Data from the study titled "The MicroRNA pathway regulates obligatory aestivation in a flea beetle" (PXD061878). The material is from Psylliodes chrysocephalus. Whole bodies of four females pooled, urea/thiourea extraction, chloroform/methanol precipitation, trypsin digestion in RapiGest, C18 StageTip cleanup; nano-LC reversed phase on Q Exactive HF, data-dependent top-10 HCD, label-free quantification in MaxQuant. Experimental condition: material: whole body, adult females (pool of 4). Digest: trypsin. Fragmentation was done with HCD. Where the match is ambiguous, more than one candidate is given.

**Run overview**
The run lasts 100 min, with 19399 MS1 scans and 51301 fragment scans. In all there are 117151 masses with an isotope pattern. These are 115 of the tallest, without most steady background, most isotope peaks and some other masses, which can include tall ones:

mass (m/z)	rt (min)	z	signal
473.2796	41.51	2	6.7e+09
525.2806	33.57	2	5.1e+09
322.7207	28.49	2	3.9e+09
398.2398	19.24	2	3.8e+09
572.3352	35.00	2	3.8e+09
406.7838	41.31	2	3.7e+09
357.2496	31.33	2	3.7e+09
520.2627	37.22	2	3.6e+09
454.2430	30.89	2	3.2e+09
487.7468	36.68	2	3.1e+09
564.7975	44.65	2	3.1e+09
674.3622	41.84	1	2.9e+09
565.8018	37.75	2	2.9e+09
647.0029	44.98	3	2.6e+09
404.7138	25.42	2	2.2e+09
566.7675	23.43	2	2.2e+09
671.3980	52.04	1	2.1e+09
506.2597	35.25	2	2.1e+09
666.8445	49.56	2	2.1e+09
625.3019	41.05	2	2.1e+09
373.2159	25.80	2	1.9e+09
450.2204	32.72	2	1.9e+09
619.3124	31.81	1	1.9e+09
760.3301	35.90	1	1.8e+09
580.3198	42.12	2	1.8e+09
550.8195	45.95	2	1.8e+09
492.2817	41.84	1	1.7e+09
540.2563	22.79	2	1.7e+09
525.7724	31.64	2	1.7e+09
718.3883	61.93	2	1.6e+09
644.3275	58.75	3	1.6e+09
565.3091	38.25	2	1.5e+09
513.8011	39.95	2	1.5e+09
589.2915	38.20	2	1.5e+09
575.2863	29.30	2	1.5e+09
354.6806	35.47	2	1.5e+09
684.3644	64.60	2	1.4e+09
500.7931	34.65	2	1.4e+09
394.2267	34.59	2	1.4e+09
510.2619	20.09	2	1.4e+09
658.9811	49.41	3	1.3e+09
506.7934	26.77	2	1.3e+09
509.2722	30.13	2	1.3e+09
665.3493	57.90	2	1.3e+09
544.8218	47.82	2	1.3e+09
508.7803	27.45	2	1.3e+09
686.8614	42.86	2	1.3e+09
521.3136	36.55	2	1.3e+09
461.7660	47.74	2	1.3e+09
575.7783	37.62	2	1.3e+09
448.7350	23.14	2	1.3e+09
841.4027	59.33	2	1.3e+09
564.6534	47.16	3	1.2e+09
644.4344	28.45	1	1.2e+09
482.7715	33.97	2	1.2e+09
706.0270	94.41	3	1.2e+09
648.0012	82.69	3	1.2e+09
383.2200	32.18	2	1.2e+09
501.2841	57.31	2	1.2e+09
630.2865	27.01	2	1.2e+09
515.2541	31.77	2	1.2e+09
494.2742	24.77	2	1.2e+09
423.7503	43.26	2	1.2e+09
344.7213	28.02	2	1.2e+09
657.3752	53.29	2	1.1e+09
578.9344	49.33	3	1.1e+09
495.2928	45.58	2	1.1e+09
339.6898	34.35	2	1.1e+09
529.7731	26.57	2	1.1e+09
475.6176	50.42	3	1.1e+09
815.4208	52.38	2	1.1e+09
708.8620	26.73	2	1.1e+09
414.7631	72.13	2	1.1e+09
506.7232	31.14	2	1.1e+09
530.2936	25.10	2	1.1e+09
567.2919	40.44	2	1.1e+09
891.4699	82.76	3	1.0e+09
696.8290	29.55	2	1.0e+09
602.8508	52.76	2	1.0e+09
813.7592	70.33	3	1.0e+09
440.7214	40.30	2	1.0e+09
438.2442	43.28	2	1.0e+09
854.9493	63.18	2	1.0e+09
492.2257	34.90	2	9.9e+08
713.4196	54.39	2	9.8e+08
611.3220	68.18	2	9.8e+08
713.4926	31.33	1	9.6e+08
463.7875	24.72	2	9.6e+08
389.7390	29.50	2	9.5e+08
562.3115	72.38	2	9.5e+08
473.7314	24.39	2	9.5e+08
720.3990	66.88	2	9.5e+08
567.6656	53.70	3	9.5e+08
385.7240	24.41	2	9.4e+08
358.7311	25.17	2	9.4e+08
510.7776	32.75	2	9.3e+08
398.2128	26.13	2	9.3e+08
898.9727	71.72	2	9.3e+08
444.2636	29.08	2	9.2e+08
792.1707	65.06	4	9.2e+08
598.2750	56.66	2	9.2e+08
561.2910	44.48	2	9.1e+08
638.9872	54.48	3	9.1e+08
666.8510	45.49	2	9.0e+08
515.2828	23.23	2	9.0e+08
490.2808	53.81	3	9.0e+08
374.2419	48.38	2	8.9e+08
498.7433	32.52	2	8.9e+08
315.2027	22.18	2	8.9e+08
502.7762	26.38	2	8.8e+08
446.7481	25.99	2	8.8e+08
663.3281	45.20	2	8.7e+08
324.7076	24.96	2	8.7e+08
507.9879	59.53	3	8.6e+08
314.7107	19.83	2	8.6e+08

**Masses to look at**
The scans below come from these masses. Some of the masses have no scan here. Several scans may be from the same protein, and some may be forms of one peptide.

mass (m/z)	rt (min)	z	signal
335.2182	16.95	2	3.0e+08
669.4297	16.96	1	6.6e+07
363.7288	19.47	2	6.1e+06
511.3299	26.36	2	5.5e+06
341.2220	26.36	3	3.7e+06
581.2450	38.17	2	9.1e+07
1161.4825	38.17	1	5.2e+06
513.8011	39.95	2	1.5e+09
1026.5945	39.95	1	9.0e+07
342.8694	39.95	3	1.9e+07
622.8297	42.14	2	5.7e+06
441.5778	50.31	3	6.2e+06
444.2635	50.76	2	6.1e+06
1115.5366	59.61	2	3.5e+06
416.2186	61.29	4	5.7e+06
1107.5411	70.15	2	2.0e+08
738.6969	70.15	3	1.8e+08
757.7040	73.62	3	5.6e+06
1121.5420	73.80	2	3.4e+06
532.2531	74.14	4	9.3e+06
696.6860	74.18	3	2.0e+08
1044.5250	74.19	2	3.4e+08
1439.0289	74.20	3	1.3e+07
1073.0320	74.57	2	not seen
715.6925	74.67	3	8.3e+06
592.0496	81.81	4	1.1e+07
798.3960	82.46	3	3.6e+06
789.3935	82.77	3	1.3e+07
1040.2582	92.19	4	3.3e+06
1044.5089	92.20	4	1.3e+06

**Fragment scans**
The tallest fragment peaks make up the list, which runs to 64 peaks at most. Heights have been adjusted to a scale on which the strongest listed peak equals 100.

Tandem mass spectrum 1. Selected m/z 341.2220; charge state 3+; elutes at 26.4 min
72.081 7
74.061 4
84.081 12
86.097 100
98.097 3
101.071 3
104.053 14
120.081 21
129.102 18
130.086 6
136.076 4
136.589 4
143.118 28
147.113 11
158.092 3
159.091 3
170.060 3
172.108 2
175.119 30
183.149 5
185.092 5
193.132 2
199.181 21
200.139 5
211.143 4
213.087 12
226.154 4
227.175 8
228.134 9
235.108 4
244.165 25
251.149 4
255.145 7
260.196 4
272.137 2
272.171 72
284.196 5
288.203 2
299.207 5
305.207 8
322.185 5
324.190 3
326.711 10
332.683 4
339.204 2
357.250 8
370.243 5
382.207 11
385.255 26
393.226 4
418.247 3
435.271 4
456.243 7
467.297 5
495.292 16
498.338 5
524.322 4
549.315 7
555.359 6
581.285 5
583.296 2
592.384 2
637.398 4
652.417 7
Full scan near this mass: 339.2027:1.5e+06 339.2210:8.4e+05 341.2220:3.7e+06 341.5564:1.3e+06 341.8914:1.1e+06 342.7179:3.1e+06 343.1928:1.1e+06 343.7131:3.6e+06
Proposed sequence: GIKAPGIIPR
Confidence in the match: 0.99
Protein: ATP synthase subunit alpha (PSYICH_LOCUS15136, A0A9P0DC57)
Labelled peaks: {"86.097": "imm(L/I)", "272.171": "y2", "175.119": "y1", "143.118": "a2", "385.255": "y3", "199.181": "int II-CO", "84.081": "imm(K-NH3)", "326.711": "y6^2+", "227.175": "int II", "652.417": "y6", "255.145": "y2-NH3", "555.359": "y5", "498.338": "y4", "370.243": "b4", "284.196": "int GII", "467.297": "b5", "183.149": "int IP-CO", "200.139": "int KA", "299.207": "b3", "211.143": "int IP", "637.398": "b7", "136.589": "y2^2+", "524.322": "b6", "158.092": "y1-NH3", "339.204": "int APGI", "193.132": "y3^2+"}

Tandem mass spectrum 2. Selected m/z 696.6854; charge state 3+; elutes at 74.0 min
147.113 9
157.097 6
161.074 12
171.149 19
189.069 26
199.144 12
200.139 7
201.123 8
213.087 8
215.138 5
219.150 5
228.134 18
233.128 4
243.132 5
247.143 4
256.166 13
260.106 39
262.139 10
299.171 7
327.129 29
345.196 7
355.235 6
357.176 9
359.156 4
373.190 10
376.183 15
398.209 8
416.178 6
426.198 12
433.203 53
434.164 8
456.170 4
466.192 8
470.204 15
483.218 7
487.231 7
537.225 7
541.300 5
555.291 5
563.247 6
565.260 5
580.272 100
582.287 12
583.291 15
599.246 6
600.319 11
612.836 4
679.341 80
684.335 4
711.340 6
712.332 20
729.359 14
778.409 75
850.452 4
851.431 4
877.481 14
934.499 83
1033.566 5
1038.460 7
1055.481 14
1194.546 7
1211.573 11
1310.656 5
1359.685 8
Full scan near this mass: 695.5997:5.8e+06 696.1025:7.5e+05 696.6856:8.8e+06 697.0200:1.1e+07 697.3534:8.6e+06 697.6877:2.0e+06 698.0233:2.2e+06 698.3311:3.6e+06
Proposed sequence: GMALNLEPDNVGVVVFGNDK
Confidence in the match: 0.99
Protein: ATP synthase subunit alpha (PSYICH_LOCUS15136, A0A9P0DC57)
Labelled peaks: {"580.272": "y5", "934.499": "y9", "679.341": "y6", "778.409": "y7", "433.203": "y4", "260.106": "b3", "327.129": "int PDN", "189.069": "b2", "712.332": "b7-NH3", "171.149": "int VV-CO", "228.134": "int LN", "583.291": "b6-NH3", "470.204": "b5-NH3", "376.183": "y3", "1055.481": "b10", "877.481": "y8", "729.359": "b7", "256.166": "int VGV", "582.287": "int PDNVGV", "426.198": "int PDNV", "199.144": "int VV", "161.074": "a2", "600.319": "b6", "1211.573": "b12", "262.139": "y2", "373.190": "b4", "357.176": "int NLE", "147.113": "y1", "213.087": "int PD", "1359.685": "y13", "434.164": "int FGND", "1038.460": "b10-NH3", "200.139": "int LN-CO", "483.218": "int PDNVG", "299.171": "int ALN", "1194.546": "b12-NH3", "487.231": "b5", "345.196": "a4", "157.097": "int VG", "416.178": "y4-NH3", "563.247": "y5-NH3", "355.235": "int VGVV", "243.132": "int LE", "1033.566": "y10", "219.150": "int VF-CO", "215.138": "int LE-CO", "247.143": "int VF", "359.156": "y3-NH3", "456.170": "int EPDN"}

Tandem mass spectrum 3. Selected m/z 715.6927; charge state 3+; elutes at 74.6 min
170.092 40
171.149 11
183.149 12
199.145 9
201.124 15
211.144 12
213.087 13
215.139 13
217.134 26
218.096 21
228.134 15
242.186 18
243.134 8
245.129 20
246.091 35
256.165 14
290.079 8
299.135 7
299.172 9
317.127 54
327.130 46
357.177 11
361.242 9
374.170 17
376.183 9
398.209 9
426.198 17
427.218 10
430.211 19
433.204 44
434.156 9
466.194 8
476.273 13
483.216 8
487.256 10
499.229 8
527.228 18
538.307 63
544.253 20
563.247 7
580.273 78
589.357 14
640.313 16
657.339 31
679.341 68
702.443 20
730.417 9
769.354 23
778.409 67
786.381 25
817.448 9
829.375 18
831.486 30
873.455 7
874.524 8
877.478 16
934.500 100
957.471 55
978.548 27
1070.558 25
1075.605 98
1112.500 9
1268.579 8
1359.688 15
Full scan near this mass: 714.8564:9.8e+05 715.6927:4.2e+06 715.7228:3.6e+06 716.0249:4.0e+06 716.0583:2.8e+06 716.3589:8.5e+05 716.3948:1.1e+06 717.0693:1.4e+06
Compared with scan 2, the neutral mass is about 57.02 Da heavier. Shared peaks include that scan's y3, y4, y5, y6, y7, y8, y9 and y13. Shifted by that mass: scan 2's b2 to 246.091, b3 to 317.127, b4 to 430.211, b5 to 544.253, b6 to 657.339.
Proposed sequence: (+57.02)-GMALNLEPDNVGVVVFGNDK
Confidence in the match: 0.60
Other candidates: GM(+57.02)ALNLEPDNVGVVVFGNDK 0.05
Too few site-determining ions to place the modification firmly.
Protein: ATP synthase subunit alpha (PSYICH_LOCUS15136, A0A9P0DC57), if the peptide is right
Labelled peaks for the first candidate: {"934.500": "y9", "580.273": "y5", "679.341": "y6", "778.409": "y7", "317.127": "b3", "327.130": "int PDN", "433.204": "y4", "246.091": "b2", "657.339": "b6", "786.381": "b7", "769.354": "b7-NH3", "218.096": "a2", "544.253": "b5", "430.211": "b4", "527.228": "b5-NH3", "426.198": "int PDNV", "640.313": "b6-NH3", "877.478": "y8", "228.134": "int LN", "1359.688": "y13", "256.165": "int VGV", "215.139": "int LE-CO", "213.087": "int PD", "171.149": "int VV-CO", "357.177": "int NLE", "299.172": "int ALN", "1112.500": "b10", "376.183": "y3", "199.145": "int VV", "483.216": "int PDNVG", "243.134": "int LE", "563.247": "y5-NH3"}

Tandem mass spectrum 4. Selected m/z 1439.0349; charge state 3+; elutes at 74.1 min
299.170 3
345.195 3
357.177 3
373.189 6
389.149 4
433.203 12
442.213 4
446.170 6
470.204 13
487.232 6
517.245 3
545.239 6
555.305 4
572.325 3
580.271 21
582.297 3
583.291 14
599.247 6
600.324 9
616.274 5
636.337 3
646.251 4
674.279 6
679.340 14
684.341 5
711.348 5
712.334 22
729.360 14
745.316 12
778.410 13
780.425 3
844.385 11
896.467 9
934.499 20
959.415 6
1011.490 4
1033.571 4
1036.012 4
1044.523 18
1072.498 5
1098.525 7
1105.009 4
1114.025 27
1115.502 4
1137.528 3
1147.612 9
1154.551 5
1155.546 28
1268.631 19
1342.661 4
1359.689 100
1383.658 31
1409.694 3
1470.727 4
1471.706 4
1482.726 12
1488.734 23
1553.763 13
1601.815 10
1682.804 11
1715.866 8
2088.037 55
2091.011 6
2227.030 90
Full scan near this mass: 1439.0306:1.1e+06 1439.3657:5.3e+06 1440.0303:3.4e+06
Against scan 2, the neutral mass is about 2227.05 Da heavier. The peaks in common include that scan's y4, y5, y6, y7, y9, y10 and y13.
Proposed sequence: VYGLNNIQADEM(+15.99)VEFSSGLKGM(+15.99)ALNLEPDNVGVVVFGNDK
Confidence in the match: 0.90
Protein: ATP synthase subunit alpha (PSYICH_LOCUS15136, A0A9P0DC57)
Labelled peaks: {"1359.689": "y13", "1488.734": "y14", "580.271": "y5", "934.499": "y9", "679.340": "y6", "778.410": "y7", "433.203": "y4", "1601.815": "y15", "1147.612": "y11", "1715.866": "y16", "1470.727": "y14-H2O", "1033.571": "y10", "1342.661": "y13-NH3", "1471.706": "y14-NH3", "357.177": "int NLE", "299.170": "int ALN"}

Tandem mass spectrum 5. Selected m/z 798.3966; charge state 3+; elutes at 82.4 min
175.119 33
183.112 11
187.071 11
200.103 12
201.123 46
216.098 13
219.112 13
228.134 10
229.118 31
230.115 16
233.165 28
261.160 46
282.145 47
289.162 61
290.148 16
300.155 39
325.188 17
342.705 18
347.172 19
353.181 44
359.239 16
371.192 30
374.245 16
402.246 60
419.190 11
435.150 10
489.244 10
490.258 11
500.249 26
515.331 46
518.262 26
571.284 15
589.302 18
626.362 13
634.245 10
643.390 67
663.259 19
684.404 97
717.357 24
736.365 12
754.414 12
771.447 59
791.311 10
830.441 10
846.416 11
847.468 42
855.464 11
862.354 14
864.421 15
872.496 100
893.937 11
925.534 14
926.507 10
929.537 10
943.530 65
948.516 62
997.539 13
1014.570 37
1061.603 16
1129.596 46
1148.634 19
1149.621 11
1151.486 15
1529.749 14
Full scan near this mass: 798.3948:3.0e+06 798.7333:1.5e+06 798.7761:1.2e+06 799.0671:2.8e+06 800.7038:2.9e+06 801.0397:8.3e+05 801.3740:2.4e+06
Proposed sequence: EVAAFAQFGS(+27.99)DLDAATQQLLNR
Confidence in the match: 0.85
Protein: ATP synthase subunit alpha (PSYICH_LOCUS15136, A0A9P0DC57)
Labelled peaks: {"872.496": "y7", "643.390": "y5", "943.530": "y8", "289.162": "y2", "402.246": "y3", "771.447": "y6", "282.145": "b3-H2O", "201.123": "a2", "515.331": "y4", "1129.596": "y10", "353.181": "b4-H2O", "300.155": "b3", "1014.570": "y9", "175.119": "y1", "229.118": "b2", "371.192": "b4", "500.249": "b5-H2O", "518.262": "b5", "717.357": "b7", "347.172": "int FAQ", "589.302": "b6", "230.115": "int TQ", "290.148": "int AAF", "864.421": "b8", "571.284": "b6-H2O", "1529.749": "y14", "219.112": "int AF", "626.362": "y5-NH3", "997.539": "y9-NH3", "200.103": "int AQ", "754.414": "y6-NH3", "855.464": "y7-NH3", "893.937": "y16-H2O^2+", "187.071": "int DA", "846.416": "b8-H2O", "926.507": "y8-NH3", "228.134": "int LN", "435.150": "int FGS(+27.99)D"}

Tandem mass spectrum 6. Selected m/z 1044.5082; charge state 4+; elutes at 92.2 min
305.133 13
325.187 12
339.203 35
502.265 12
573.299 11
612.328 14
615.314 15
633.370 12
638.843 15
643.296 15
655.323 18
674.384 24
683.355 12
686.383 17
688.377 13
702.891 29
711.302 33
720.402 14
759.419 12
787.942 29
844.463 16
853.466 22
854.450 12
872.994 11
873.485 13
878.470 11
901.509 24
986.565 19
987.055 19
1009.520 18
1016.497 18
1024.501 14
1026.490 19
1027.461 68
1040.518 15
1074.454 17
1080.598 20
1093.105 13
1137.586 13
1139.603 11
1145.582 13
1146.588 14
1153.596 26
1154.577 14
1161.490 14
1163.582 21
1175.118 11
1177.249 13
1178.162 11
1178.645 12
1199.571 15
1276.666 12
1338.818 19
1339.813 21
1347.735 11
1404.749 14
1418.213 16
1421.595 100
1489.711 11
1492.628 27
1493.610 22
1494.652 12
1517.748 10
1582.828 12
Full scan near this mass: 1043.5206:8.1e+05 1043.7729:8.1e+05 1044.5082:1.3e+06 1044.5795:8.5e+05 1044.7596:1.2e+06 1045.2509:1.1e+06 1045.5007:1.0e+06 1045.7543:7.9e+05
Proposed sequence: LTDTGAINYTIIVSATASDAAP(+15.99)LQYLAPYSGC(+57.02)AMGEFFR selected as M+3
Confidence in the match: 0.35
Protein: ATP synthase subunit alpha (PSYICH_LOCUS15136, A0A9P0DC57), if the peptide is right
Labelled peaks: {"1421.595": "y12", "711.302": "y12^2+", "1492.628": "y13", "1163.582": "b11", "655.323": "y5", "1074.454": "y9", "1146.588": "b11-NH3", "1161.490": "y10", "1145.582": "b11-H2O", "1276.666": "b12"}

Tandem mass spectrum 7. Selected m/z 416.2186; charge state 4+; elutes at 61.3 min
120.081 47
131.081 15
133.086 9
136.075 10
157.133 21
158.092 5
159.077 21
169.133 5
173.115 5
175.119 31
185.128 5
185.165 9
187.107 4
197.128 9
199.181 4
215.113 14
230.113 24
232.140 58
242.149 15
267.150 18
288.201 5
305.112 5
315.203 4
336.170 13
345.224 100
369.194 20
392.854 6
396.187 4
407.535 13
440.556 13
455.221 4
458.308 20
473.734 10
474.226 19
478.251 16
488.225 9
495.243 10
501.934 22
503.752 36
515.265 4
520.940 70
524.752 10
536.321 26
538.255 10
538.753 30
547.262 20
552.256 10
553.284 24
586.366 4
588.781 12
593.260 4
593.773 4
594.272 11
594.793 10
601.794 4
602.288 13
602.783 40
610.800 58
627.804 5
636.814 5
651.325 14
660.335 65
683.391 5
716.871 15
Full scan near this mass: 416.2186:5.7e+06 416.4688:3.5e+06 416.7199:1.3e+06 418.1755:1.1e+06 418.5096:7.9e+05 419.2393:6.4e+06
Proposed sequence: unidentified

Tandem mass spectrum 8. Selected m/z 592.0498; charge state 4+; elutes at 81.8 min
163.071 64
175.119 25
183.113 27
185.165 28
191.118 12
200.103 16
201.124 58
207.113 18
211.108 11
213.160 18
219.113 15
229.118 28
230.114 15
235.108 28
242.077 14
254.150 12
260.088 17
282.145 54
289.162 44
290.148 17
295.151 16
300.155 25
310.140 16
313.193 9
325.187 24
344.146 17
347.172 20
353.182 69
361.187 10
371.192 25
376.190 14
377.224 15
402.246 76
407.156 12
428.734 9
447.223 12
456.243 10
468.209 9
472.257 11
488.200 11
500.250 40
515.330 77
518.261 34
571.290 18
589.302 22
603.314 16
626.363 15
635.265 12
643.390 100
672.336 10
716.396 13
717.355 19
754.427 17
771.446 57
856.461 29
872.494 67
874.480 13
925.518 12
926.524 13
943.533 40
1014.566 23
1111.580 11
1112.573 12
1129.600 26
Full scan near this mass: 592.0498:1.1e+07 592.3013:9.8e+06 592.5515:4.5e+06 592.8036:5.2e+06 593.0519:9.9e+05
Relative to scan 5, this peptide measures about 28.00 Da lighter. Recurring here: that scan's y3, y4, y5, y6, y7, y8, y9 and y10.
Proposed sequence: EVAAFAQFGSDLDAATQQLLNR
Confidence in the match: 0.99
Protein: ATP synthase subunit alpha (PSYICH_LOCUS15136, A0A9P0DC57)
Labelled peaks: {"643.390": "y5", "515.330": "y4", "402.246": "y3", "353.182": "b4-H2O", "872.494": "y7", "201.124": "a2", "771.446": "y6", "282.145": "b3-H2O", "289.162": "y2", "500.250": "b5-H2O", "943.533": "y8", "518.261": "b5", "229.118": "b2", "1129.600": "y10", "300.155": "b3", "371.192": "b4", "175.119": "y1", "1014.566": "y9", "589.302": "b6", "347.172": "int FAQ", "717.355": "b7", "571.290": "b6-H2O", "290.148": "int AAF", "344.146": "int DLD", "754.427": "y6-NH3", "260.088": "int GSD", "200.103": "int AQ", "230.114": "int TQ", "626.363": "y5-NH3", "219.113": "int AF", "242.077": "int GSD-H2O", "926.524": "y8-H2O isotope", "1112.573": "y10-NH3", "191.118": "int AF-CO", "407.156": "int FGSD", "925.518": "y8-H2O", "211.108": "b2-H2O", "1111.580": "y10-H2O", "361.187": "int AAFA"}
Apparently also in the isolation window: LVQDFLASFSG (2+, m/z 592.30): y2 163.071, b2 213.160, y3 310.140, b4 456.243, y5 468.209, b5 603.314, b6 716.396

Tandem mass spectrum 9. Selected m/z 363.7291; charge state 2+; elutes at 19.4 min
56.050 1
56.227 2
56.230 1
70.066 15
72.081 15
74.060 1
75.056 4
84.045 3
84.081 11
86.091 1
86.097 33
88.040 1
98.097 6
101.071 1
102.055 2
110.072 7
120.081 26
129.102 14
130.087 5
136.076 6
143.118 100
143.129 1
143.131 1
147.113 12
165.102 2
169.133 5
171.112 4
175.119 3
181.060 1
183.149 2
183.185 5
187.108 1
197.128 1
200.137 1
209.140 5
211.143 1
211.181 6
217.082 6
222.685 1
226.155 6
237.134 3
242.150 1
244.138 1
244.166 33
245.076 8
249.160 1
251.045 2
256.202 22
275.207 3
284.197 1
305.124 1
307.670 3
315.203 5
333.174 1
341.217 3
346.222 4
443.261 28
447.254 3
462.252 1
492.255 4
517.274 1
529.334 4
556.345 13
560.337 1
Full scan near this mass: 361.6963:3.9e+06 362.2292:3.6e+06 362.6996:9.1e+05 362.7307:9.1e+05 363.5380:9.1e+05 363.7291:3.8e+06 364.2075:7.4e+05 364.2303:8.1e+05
Proposed sequence: (+57.02)-ILGAAPK
Confidence in the match: 0.90
Protein: ATP synthase subunit alpha (PSYICH_LOCUS15136, A0A9P0DC57)
Labelled peaks: {"143.118": "a1", "244.166": "y2", "86.097": "imm(L/I)", "443.261": "y5", "256.202": "a2", "70.066": "imm(P)", "129.102": "y1-H2O", "556.345": "y6", "147.113": "y1", "84.081": "imm(K-NH3)", "226.155": "y2-H2O", "315.203": "y3", "130.087": "y1-NH3", "171.112": "b1", "341.217": "b3", "284.197": "b2", "242.150": "int LGA"}

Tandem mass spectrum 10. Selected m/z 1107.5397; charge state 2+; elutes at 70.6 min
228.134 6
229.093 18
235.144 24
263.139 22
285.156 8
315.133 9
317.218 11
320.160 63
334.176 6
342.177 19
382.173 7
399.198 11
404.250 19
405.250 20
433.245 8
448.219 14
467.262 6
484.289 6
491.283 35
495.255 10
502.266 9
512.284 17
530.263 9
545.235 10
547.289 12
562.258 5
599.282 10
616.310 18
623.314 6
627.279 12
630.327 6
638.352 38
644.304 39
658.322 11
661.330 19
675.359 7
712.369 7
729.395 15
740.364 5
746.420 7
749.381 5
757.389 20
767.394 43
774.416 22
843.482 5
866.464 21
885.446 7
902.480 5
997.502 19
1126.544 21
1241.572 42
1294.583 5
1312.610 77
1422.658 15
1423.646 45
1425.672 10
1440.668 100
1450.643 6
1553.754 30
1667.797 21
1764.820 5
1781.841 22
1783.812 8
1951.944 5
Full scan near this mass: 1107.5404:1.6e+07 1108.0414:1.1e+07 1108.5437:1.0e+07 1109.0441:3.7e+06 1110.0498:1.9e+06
Proposed sequence: VYGLNNIQADEMVEFSSGLK
Confidence in the match: 0.99
Protein: ATP synthase subunit alpha (PSYICH_LOCUS15136, A0A9P0DC57)
Labelled peaks: {"1440.668": "y13", "1312.610": "y12", "320.160": "b3", "1423.646": "y13-NH3", "767.394": "y7", "1241.572": "y11", "644.304": "b6-NH3", "638.352": "y6", "491.283": "y5", "1553.754": "y14", "235.144": "a2", "1781.841": "y16", "263.139": "b2", "774.416": "b7", "866.464": "y8", "1126.544": "y10", "1667.797": "y15", "405.250": "a4", "757.389": "b7-NH3", "342.177": "int LNN", "997.502": "y9", "404.250": "y4", "661.330": "b6", "229.093": "int NN", "1422.658": "y13-H2O", "448.219": "int YGLN", "547.289": "b5", "317.218": "y3", "399.198": "int GLNN", "530.263": "b5-NH3", "285.156": "int GLN", "433.245": "b4", "746.420": "a7", "885.446": "b8-NH3", "228.134": "int LN", "334.176": "int YGL", "1764.820": "y16-NH3", "902.480": "b8", "1951.944": "y18", "749.381": "y7-H2O"}

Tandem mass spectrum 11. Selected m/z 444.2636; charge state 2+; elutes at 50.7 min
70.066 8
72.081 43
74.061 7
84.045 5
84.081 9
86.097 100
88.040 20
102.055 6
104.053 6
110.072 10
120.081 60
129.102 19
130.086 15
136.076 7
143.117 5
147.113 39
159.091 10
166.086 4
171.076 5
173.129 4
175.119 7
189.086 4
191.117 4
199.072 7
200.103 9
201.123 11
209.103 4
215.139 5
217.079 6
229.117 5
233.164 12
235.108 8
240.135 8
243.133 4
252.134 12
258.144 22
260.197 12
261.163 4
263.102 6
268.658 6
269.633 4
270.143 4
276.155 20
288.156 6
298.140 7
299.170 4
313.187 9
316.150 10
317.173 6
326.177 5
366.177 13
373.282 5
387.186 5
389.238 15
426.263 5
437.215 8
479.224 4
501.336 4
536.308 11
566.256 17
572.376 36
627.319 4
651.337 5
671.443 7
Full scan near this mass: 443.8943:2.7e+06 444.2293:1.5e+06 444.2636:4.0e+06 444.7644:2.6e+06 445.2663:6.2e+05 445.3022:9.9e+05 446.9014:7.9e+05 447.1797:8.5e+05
Proposed sequence: (+27.99)-STVAQILK
Confidence in the match: 0.40
Other candidates: S(+27.99)TVAQILK 0.35; ST(+27.99)VAQILK 0.15
Too few site-determining ions to place the modification firmly.
Protein: ATP synthase subunit alpha (PSYICH_LOCUS15136, A0A9P0DC57)
Labelled peaks for the first candidate: {"86.097": "imm(L/I)", "72.081": "imm(V)", "147.113": "y1", "572.376": "y5", "88.040": "a1", "129.102": "y1-H2O", "130.086": "y1-NH3", "260.197": "y2", "201.123": "int TV", "316.150": "b3", "313.187": "int AQI", "84.081": "imm(K-NH3)", "200.103": "int AQ", "298.140": "b3-H2O", "74.061": "imm(T)", "199.072": "b2-H2O", "671.443": "y6", "288.156": "a3", "217.079": "b2", "373.282": "y3", "387.186": "b4", "84.045": "imm(Q-NH3)", "189.086": "a2", "173.129": "int TV-CO", "501.336": "y4", "299.170": "int VAQ"}

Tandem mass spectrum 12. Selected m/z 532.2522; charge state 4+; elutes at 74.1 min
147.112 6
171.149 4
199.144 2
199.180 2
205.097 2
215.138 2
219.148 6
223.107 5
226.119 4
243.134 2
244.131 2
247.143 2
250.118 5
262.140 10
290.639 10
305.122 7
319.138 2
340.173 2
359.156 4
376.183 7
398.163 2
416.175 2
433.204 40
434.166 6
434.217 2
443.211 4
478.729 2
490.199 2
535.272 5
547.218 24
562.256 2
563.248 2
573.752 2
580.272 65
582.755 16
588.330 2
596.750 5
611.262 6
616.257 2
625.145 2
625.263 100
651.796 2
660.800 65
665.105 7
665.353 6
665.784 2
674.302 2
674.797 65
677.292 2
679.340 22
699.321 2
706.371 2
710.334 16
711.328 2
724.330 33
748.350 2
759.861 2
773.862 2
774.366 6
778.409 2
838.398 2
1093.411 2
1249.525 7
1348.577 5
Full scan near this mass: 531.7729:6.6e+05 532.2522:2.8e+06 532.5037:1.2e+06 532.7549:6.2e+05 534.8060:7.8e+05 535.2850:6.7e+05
Relative to scan 2, the neutral mass is about 37.95 Da heavier. Recurring here: that scan's y1, y2, y3, y4, y5, y6 and y7. Moved by the same mass: that scan's b12 to 1249.525.
Proposed sequence: GMALNLEPDNVGVVVFGNDK plus a calcium ion in place of two protons (+37.947 Da), site not determined
Confidence in the match: 0.90
Protein: ATP synthase subunit alpha (PSYICH_LOCUS15136, A0A9P0DC57)
Labelled peaks: {"580.272": "y5", "433.204": "y4", "679.340": "y6", "262.140": "y2", "290.639": "y5^2+", "376.183": "y3", "1249.525": "b12", "147.112": "y1", "434.166": "int FGND", "1348.577": "b13", "359.156": "y3-NH3", "778.409": "y7", "699.321": "y13^2+", "416.175": "y4-NH3", "340.173": "y6^2+", "562.256": "y5-H2O", "319.138": "int FGN", "563.248": "y5-NH3", "244.131": "y2-H2O"}

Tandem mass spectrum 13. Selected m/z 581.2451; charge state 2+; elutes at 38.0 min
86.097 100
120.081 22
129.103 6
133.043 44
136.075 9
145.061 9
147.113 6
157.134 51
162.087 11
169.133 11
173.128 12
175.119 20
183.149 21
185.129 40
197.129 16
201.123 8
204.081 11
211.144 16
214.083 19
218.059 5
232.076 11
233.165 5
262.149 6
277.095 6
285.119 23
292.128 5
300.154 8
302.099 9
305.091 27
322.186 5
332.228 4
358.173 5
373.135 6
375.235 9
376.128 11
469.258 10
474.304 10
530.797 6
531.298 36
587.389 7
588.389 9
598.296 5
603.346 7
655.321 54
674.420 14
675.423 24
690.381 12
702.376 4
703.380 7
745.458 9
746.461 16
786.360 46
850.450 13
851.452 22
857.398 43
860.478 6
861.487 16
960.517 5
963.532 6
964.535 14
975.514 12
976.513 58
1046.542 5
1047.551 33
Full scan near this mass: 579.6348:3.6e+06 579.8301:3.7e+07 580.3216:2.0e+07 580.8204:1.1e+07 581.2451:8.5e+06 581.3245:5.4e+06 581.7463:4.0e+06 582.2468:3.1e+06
Proposed sequence: SGC(+57.02)AMGEFFR
Confidence in the match: 0.99
Protein: ATP synthase subunit alpha (PSYICH_LOCUS15136, A0A9P0DC57)
Labelled peaks: {"655.321": "y5", "786.360": "y6", "133.043": "imm(C(cam))", "857.398": "y7", "305.091": "b3", "120.081": "imm(F)", "175.119": "y1", "376.128": "b4", "469.258": "y3", "145.061": "b2", "277.095": "a3", "598.296": "y4", "322.186": "y2"}

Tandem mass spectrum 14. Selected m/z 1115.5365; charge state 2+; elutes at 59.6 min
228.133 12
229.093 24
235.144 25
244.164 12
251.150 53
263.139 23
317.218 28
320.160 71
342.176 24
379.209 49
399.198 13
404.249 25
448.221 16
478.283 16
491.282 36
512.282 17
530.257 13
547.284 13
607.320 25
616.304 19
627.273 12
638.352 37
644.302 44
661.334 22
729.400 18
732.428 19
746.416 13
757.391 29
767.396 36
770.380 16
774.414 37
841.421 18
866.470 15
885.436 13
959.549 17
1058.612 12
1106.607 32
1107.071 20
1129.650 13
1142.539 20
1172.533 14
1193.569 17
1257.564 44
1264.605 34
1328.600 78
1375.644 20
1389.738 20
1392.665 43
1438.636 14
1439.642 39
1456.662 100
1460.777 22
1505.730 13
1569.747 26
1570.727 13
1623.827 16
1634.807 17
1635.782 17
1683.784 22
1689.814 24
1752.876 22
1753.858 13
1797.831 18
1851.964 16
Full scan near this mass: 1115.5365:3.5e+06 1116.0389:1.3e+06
Compared with scan 10, this peptide measures about 15.99 Da heavier. The peaks in common include that scan's b5, b6, b7, y3, y4, y5, y6 and y7. Shifted by that mass: that scan's y10 to 1142.539, y11 to 1257.564, y12 to 1328.600, y13 to 1456.662, y14 to 1569.747.
Proposed sequence: VYGLNNIQADEM(+15.99)VEFSSGLK
Confidence in the match: 0.99
Protein: ATP synthase subunit alpha (PSYICH_LOCUS15136, A0A9P0DC57)
Labelled peaks: {"1456.662": "y13", "1328.600": "y12", "320.160": "b3", "644.302": "b6-NH3", "1257.564": "y11", "1392.665": "y13-CH4SO", "1439.642": "y13-NH3", "638.352": "y6", "774.414": "b7", "767.396": "y7", "491.282": "y5", "1264.605": "y12-CH4SO", "757.391": "b7-NH3", "317.218": "y3", "1569.747": "y14", "235.144": "a2", "404.249": "y4", "342.176": "int LNN", "229.093": "int NN", "263.139": "b2", "661.334": "b6", "1683.784": "y15", "1142.539": "y10", "1797.831": "y16", "1193.569": "y11-CH4SO", "448.221": "int YGLN", "547.284": "b5", "399.198": "int GLNN", "746.416": "a7", "530.257": "b5-NH3", "228.133": "int LN"}

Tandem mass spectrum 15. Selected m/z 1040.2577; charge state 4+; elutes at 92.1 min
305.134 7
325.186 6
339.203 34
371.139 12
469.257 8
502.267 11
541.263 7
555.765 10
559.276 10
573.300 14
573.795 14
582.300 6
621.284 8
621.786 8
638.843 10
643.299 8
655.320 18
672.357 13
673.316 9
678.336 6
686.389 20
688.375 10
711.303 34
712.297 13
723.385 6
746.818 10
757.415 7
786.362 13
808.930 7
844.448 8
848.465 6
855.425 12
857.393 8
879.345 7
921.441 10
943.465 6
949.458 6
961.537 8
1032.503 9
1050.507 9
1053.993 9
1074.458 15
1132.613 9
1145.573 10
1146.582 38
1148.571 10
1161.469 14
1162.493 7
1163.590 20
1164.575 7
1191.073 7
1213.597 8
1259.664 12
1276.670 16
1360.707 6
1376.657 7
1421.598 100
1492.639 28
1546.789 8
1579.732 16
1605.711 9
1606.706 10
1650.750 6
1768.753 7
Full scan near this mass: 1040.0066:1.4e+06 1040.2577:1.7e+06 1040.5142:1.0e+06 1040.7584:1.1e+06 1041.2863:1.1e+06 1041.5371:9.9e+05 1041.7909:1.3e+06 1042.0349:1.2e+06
Proposed sequence: LTDTGAINYTIIVSATASDAAPLQYLAPYSGC(+57.02)AMGEFFR selected as M+2
Confidence in the match: 0.90
Protein: ATP synthase subunit alpha (PSYICH_LOCUS15136, A0A9P0DC57)
Labelled peaks: {"1421.598": "y12", "1146.582": "b11-NH3", "339.203": "int PLQ", "711.303": "y12^2+", "1492.639": "y13", "1163.590": "b11", "686.389": "int PLQYLA", "655.320": "y5", "1276.670": "b12", "1074.458": "y9", "1161.469": "y10", "672.357": "b7", "786.362": "y6", "1259.664": "b12-NH3", "502.267": "int PLQY", "746.818": "y13^2+", "559.276": "b6", "1606.706": "y14 isotope", "1145.573": "b11-H2O", "1050.507": "b10", "1032.503": "b10-H2O", "1605.711": "y14", "1053.993": "y18^2+", "469.257": "y3", "857.393": "y7", "541.263": "b6-H2O", "1768.753": "y15", "949.458": "b9"}

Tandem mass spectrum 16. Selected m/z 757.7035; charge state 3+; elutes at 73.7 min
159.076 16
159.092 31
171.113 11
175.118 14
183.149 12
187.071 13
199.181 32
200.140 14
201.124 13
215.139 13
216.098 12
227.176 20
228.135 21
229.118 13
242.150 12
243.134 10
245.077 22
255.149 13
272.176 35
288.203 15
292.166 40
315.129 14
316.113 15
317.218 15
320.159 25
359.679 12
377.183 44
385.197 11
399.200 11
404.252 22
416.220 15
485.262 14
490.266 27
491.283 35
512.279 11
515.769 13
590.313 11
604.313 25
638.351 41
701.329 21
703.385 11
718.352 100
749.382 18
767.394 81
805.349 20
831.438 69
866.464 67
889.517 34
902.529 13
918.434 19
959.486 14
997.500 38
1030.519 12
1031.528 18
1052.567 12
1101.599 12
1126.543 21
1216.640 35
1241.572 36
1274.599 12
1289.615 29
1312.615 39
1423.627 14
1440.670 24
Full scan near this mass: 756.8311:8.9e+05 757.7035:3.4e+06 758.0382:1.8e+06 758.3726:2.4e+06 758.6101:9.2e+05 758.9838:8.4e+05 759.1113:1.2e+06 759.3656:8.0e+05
Relative to scan 10, the neutral mass is about 57.02 Da heavier. The peaks in common include scan 10's y6, y7, y8, y9, y10, y11, y12 and y13. Shifted by that mass: that scan's b2 to 320.159, b3 to 377.183, b4 to 490.266, b5 to 604.313, b6 to 718.352.
Proposed sequence: (+57.02)-VYGLNNIQADEMVEFSSGLK
Confidence in the match: 0.60
Protein: ATP synthase subunit alpha (PSYICH_LOCUS15136, A0A9P0DC57), if the peptide is right
Labelled peaks: {"718.352": "b6", "767.394": "y7", "831.438": "b7", "866.464": "y8", "377.183": "b3", "638.351": "y6", "292.166": "a2", "1312.615": "y12", "997.500": "y9", "1241.572": "y11", "491.283": "y5", "490.266": "b4", "604.313": "b5", "320.159": "b2", "1440.670": "y13", "245.077": "int DE", "404.252": "y4", "228.135": "int LN", "701.329": "b6-NH3", "1126.543": "y10", "749.382": "y7-H2O", "159.076": "int AD-CO", "317.218": "y3", "316.113": "int ADE", "200.140": "int LN-CO", "315.129": "int QAD", "959.486": "b8", "1423.627": "y13-NH3", "187.071": "int AD", "201.124": "int VE-CO", "229.118": "int VE", "1274.599": "b11", "242.150": "int IQ", "1030.519": "b9", "399.200": "int GLNN", "171.113": "int GL"}

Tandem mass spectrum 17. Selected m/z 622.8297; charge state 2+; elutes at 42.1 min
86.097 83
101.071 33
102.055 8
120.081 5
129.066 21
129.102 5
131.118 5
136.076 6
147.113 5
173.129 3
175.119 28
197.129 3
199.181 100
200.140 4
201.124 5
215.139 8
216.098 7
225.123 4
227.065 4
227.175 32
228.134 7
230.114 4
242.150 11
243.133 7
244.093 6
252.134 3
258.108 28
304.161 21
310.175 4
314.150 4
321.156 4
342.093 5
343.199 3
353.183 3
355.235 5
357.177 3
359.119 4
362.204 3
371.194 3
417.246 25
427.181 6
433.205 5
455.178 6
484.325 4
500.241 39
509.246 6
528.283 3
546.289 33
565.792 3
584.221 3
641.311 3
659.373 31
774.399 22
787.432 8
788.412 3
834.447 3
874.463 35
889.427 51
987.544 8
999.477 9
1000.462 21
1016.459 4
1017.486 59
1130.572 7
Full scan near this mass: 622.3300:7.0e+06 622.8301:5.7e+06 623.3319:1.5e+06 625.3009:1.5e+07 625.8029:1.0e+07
Proposed sequence: GAEISQILEER
Confidence in the match: 0.99
Protein: ATP synthase subunit alpha (PSYICH_LOCUS15136, A0A9P0DC57)
Labelled peaks: {"86.097": "imm(L/I)", "874.463": "y7", "546.289": "y4", "101.071": "a2", "659.373": "y5", "258.108": "b3", "175.119": "y1", "129.066": "b2", "304.161": "y2", "102.055": "imm(E)", "987.544": "y8", "787.432": "y6", "433.205": "y3", "230.114": "a3", "371.194": "b4", "353.183": "b4-H2O", "528.283": "y4-H2O", "343.199": "a4"}
Apparently also in the isolation window: LLQDDLEIER (2+, m/z 622.33): b2 227.175, b3 355.235, y3 417.246, y6 774.399, y7 889.427, y8 1017.486, y9 1130.572

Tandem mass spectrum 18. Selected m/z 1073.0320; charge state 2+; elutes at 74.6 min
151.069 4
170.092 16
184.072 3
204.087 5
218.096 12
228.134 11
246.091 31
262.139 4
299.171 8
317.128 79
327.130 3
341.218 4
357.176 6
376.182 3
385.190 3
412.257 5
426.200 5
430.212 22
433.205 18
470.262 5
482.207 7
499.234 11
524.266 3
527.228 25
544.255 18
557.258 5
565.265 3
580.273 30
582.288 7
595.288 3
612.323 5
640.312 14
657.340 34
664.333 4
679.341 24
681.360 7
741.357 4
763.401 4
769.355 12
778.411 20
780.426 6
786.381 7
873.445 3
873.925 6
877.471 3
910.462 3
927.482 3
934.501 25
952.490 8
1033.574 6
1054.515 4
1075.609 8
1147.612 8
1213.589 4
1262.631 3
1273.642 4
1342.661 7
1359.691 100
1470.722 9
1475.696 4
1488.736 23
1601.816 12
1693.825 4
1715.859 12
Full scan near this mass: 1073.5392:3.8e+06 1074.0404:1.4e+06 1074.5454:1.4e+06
Relative to scan 2, this peptide measures about 57.02 Da heavier. Shared peaks include scan 2's y4, y5, y6, y7, y8, y9, y10 and y13. Shifted by that mass: scan 2's b2 to 246.091, b3 to 317.128, b4 to 430.212, b5 to 544.255, b6 to 657.340.
Proposed sequence: (+57.02)-GMALNLEPDNVGVVVFGNDK
Confidence in the match: 0.70
Protein: ATP synthase subunit alpha (PSYICH_LOCUS15136, A0A9P0DC57), if the peptide is right
Labelled peaks: {"1359.691": "y13", "317.128": "b3", "657.340": "b6", "246.091": "b2", "580.273": "y5", "527.228": "b5-NH3", "934.501": "y9", "679.341": "y6", "1488.736": "y14", "430.212": "b4", "778.411": "y7", "433.205": "y4", "544.255": "b5", "640.312": "b6-NH3", "1601.816": "y15", "1715.859": "y16", "769.355": "b7-NH3", "218.096": "a2", "228.134": "int LN", "1470.722": "y14-H2O", "299.171": "int ALN", "1147.612": "y11", "582.288": "int PDNVGV", "1342.661": "y13-NH3", "786.381": "b7", "1033.574": "y10", "357.176": "int NLE", "412.257": "int ALNL", "426.200": "int PDNV", "470.262": "int LNLE", "341.218": "int LNL", "262.139": "y2", "376.182": "y3", "877.471": "y8", "1262.631": "y12", "327.130": "int PDN"}

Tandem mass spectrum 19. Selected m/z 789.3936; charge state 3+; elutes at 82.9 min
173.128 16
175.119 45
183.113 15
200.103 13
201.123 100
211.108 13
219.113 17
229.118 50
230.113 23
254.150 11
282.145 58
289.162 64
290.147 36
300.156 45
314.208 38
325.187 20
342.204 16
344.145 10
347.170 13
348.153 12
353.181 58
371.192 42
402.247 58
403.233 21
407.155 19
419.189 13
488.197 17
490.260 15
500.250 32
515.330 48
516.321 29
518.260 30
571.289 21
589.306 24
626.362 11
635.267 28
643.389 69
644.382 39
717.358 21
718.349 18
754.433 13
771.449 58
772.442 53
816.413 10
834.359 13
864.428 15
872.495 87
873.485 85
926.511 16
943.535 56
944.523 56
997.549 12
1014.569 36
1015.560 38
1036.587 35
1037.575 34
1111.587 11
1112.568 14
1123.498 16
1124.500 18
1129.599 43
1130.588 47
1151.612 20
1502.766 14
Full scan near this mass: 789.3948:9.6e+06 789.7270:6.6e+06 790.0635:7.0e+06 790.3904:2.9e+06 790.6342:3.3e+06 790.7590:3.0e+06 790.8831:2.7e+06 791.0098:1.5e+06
Proposed sequence: EVAAFAQFGSDLDAATQQLLNR selected as M+1
Confidence in the match: 0.70
Other candidates: EVAAFAQ(+0.98)FGSDLDAATQQLLNR 0.05
A deamidated peptide is hard to tell from a heavier isotope of the unmodified one.
Protein: ATP synthase subunit alpha (PSYICH_LOCUS15136, A0A9P0DC57), if the peptide is right
Labelled peaks for the first candidate: {"201.123": "a2", "872.495": "y7", "643.389": "y5", "289.162": "y2", "282.145": "b3-H2O", "353.181": "b4-H2O", "771.449": "y6", "402.247": "y3", "943.535": "y8", "229.118": "b2", "515.330": "y4", "175.119": "y1", "300.156": "b3", "1129.599": "y10", "371.192": "b4", "1014.569": "y9", "500.250": "b5-H2O", "518.260": "b5", "230.113": "int TQ", "717.358": "b7", "571.289": "b6-H2O", "407.155": "int FGSD", "1124.500": "b11 isotope", "219.113": "int AF", "1123.498": "b11", "926.511": "y8-NH3", "864.428": "b8", "1112.568": "y10-NH3", "347.170": "int FAQ", "211.108": "b2-H2O", "200.103": "int AQ", "997.549": "y9-NH3", "1111.587": "y10-H2O", "626.362": "y5-NH3", "344.145": "int DLD", "816.413": "y15-NH3^2+"}

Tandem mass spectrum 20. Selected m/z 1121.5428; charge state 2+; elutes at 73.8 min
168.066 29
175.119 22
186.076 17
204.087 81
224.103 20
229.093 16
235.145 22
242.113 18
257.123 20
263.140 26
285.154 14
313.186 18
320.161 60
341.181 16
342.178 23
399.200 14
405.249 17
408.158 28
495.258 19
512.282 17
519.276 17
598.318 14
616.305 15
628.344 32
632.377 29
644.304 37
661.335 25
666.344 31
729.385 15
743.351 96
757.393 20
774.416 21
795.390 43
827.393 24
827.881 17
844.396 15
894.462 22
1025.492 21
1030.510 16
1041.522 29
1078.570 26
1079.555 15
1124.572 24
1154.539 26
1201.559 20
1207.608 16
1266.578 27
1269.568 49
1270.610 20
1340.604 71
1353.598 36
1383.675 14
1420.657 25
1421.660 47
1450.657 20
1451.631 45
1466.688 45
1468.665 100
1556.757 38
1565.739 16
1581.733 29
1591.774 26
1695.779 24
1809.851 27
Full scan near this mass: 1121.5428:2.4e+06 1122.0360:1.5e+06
Proposed sequence: VYGLNNIQADEMVEFSS(+27.99)GLK
Confidence in the match: 0.45
Other candidates: VYGLNNIQADEMVEFS(+27.99)SGLK 0.45
Too few site-determining ions to place the modification firmly.
Protein: ATP synthase subunit alpha (PSYICH_LOCUS15136, A0A9P0DC57)
Labelled peaks for the first candidate: {"1468.665": "y13", "1340.604": "y12", "320.161": "b3", "1269.568": "y11", "1451.631": "y13-NH3", "795.390": "y7", "644.304": "b6-NH3", "666.344": "y6", "1581.733": "y14", "1809.851": "y16", "263.140": "b2", "1154.539": "y10", "661.335": "b6", "1695.779": "y15", "342.178": "int LNN", "894.462": "y8", "235.145": "a2", "774.416": "b7", "1025.492": "y9", "1450.657": "y13-H2O", "757.393": "b7-NH3", "313.186": "int IQA", "519.276": "y5", "229.093": "int NN", "399.200": "int GLNN", "285.154": "int GLN"}

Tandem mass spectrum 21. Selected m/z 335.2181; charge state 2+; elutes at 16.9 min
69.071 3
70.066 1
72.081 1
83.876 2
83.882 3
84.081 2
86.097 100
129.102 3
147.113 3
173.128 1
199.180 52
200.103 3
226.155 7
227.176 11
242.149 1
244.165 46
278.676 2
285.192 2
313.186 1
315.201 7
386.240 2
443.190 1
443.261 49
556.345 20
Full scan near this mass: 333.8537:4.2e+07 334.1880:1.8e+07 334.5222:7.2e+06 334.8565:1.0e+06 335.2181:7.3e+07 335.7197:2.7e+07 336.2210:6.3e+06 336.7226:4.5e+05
Relative to scan 9, the neutral mass is about 57.02 Da lighter. The peaks in common include that scan's y1, y2, y3, y5 and y6. Shifted by that mass: scan 9's b2 to 227.176.
Proposed sequence: ILGAAPK
Confidence in the match: 0.99
Protein: ATP synthase subunit alpha (PSYICH_LOCUS15136, A0A9P0DC57)
Labelled peaks: {"86.097": "imm(L/I)", "199.180": "a2", "443.261": "y5", "244.165": "y2", "556.345": "y6", "227.176": "b2", "315.201": "y3", "226.155": "y2-H2O", "200.103": "int GAA", "129.102": "y1-H2O", "147.113": "y1", "278.676": "y6^2+", "386.240": "y4", "84.081": "imm(K-NH3)", "70.066": "imm(P)", "313.186": "int LGAA", "242.149": "int LGA"}

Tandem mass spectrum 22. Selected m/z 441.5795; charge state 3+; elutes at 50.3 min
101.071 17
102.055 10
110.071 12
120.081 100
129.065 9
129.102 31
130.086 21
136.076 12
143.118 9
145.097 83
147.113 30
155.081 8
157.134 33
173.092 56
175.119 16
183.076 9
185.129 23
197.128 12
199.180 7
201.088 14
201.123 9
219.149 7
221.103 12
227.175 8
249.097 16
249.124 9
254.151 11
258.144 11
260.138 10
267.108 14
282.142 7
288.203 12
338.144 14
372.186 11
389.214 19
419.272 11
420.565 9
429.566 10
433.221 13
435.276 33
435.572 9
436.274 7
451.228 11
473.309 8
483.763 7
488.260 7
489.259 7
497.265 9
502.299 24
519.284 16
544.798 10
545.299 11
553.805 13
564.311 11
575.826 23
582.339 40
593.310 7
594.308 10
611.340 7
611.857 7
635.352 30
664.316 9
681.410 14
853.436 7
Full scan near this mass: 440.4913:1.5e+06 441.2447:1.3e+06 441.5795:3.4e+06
Proposed sequence: TALAIDTIINQK, carrying a sodium ion in place of a proton (+21.982 Da) at an undetermined site
Confidence in the match: 0.90
Protein: ATP synthase subunit alpha (PSYICH_LOCUS15136, A0A9P0DC57)
Labelled peaks: {"145.097": "a2", "173.092": "b2", "129.102": "y1-H2O", "147.113": "y1", "502.299": "y4", "575.826": "y10^2+", "130.086": "y1-NH3", "389.214": "y3", "101.071": "imm(Q)", "519.284": "y9^2+", "258.144": "y2-NH3", "372.186": "y3-NH3", "155.081": "b2-H2O", "853.436": "y7", "611.340": "y11^2+", "483.763": "y8^2+"}

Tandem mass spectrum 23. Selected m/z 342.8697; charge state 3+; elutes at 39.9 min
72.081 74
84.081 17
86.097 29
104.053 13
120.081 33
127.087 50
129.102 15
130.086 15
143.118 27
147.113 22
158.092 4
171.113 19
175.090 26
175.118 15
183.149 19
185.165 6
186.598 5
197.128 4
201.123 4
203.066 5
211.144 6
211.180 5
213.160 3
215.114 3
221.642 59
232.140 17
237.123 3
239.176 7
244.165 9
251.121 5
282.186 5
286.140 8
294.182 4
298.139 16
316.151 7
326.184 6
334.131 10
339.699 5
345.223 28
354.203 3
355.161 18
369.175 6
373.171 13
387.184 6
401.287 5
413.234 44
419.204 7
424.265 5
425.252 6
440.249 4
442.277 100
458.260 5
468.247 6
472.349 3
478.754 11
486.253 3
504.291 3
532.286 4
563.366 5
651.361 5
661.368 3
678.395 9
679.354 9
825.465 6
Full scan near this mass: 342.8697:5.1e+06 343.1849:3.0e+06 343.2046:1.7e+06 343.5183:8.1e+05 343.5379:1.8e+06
Proposed sequence: AVDSLVPIGR
Confidence in the match: 0.99
Protein: ATP synthase subunit alpha (PSYICH_LOCUS15136, A0A9P0DC57)
Labelled peaks: {"442.277": "y4", "72.081": "imm(V)", "221.642": "y4^2+", "86.097": "imm(L/I)", "345.223": "y3", "143.118": "a2", "171.113": "b2", "183.149": "int PI-CO", "355.161": "b4-H2O", "232.140": "y2", "298.139": "int DSL-H2O", "175.118": "y1", "373.171": "b4", "286.140": "b3", "316.151": "int DSL", "185.165": "int LV-CO", "468.247": "b5-H2O", "425.252": "y4-NH3", "211.144": "int PI", "203.066": "int DS", "458.260": "a5", "424.265": "y4-H2O", "197.128": "int VP", "158.092": "y1-NH3", "201.123": "int SL", "215.114": "y2-NH3", "213.160": "int LV", "486.253": "b5"}

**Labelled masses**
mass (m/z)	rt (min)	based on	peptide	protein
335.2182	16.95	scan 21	ILGAAPK	ATP synthase subunit alpha (A0A9P0DC57)
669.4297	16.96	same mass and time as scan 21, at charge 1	ILGAAPK	ATP synthase subunit alpha (A0A9P0DC57)
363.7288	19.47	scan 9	(+57.02)-ILGAAPK	ATP synthase subunit alpha (A0A9P0DC57)
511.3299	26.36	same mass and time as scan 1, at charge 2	GIKAPGIIPR	ATP synthase subunit alpha (A0A9P0DC57)
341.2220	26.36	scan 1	GIKAPGIIPR	ATP synthase subunit alpha (A0A9P0DC57)
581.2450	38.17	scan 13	SGC(+57.02)AMGEFFR	ATP synthase subunit alpha (A0A9P0DC57)
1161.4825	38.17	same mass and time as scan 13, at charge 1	SGC(+57.02)AMGEFFR	ATP synthase subunit alpha (A0A9P0DC57)
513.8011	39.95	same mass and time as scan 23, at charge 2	AVDSLVPIGR	ATP synthase subunit alpha (A0A9P0DC57)
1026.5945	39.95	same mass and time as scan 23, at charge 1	AVDSLVPIGR	ATP synthase subunit alpha (A0A9P0DC57)
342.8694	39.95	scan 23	AVDSLVPIGR	ATP synthase subunit alpha (A0A9P0DC57)
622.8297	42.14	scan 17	GAEISQILEER	ATP synthase subunit alpha (A0A9P0DC57)
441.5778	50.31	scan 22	TALAIDTIINQK with a sodium ion in place of a proton (+21.982 Da) (unlocalised)	ATP synthase subunit alpha (A0A9P0DC57)
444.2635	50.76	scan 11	(+27.99)-STVAQILK (site uncertain)	ATP synthase subunit alpha (A0A9P0DC57)
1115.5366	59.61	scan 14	VYGLNNIQADEM(+15.99)VEFSSGLK	ATP synthase subunit alpha (A0A9P0DC57)
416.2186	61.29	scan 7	unlabelled	-
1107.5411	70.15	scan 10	VYGLNNIQADEMVEFSSGLK	ATP synthase subunit alpha (A0A9P0DC57)
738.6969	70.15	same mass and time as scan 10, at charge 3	VYGLNNIQADEMVEFSSGLK	ATP synthase subunit alpha (A0A9P0DC57)
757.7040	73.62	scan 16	(+57.02)-VYGLNNIQADEMVEFSSGLK (uncertain)	ATP synthase subunit alpha (A0A9P0DC57), if the peptide is right
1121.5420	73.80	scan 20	VYGLNNIQADEMVEFSS(+27.99)GLK (site uncertain)	ATP synthase subunit alpha (A0A9P0DC57)
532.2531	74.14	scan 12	GMALNLEPDNVGVVVFGNDK with a calcium ion in place of two protons (+37.947 Da) (unlocalised)	ATP synthase subunit alpha (A0A9P0DC57)
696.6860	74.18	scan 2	GMALNLEPDNVGVVVFGNDK	ATP synthase subunit alpha (A0A9P0DC57)
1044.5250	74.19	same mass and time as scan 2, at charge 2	GMALNLEPDNVGVVVFGNDK	ATP synthase subunit alpha (A0A9P0DC57)
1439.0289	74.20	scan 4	VYGLNNIQADEM(+15.99)VEFSSGLKGM(+15.99)ALNLEPDNVGVVVFGNDK	ATP synthase subunit alpha (A0A9P0DC57)
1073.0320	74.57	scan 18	(+57.02)-GMALNLEPDNVGVVVFGNDK (uncertain)	ATP synthase subunit alpha (A0A9P0DC57), if the peptide is right
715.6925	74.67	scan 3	(+57.02)-GMALNLEPDNVGVVVFGNDK (uncertain)	ATP synthase subunit alpha (A0A9P0DC57), if the peptide is right
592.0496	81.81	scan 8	EVAAFAQFGSDLDAATQQLLNR	ATP synthase subunit alpha (A0A9P0DC57)
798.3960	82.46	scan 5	EVAAFAQFGS(+27.99)DLDAATQQLLNR	ATP synthase subunit alpha (A0A9P0DC57)
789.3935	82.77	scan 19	EVAAFAQFGSDLDAATQQLLNR selected as M+1 (uncertain)	ATP synthase subunit alpha (A0A9P0DC57), if the peptide is right
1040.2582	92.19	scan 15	LTDTGAINYTIIVSATASDAAPLQYLAPYSGC(+57.02)AMGEFFR selected as M+2	ATP synthase subunit alpha (A0A9P0DC57)
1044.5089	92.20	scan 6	LTDTGAINYTIIVSATASDAAP(+15.99)LQYLAPYSGC(+57.02)AMGEFFR selected as M+3 (only a guess)	ATP synthase subunit alpha (A0A9P0DC57), if the peptide is right

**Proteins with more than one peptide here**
- Scans 1, 2, 4, 5, 8, 9, 10, 11, 12, 13, 14, 15, 17, 20, 21, 22 and 23: 12 peptides of ATP synthase subunit alpha (PSYICH_LOCUS15136, A0A9P0DC57). These scans cover residues 46-63, 82-121, 171-180, 193-202, 217-228, 252-259, 261-299 and 440-461 of its 551 residues. Scans 3, 6, 16, 18 and 19 may belong here too.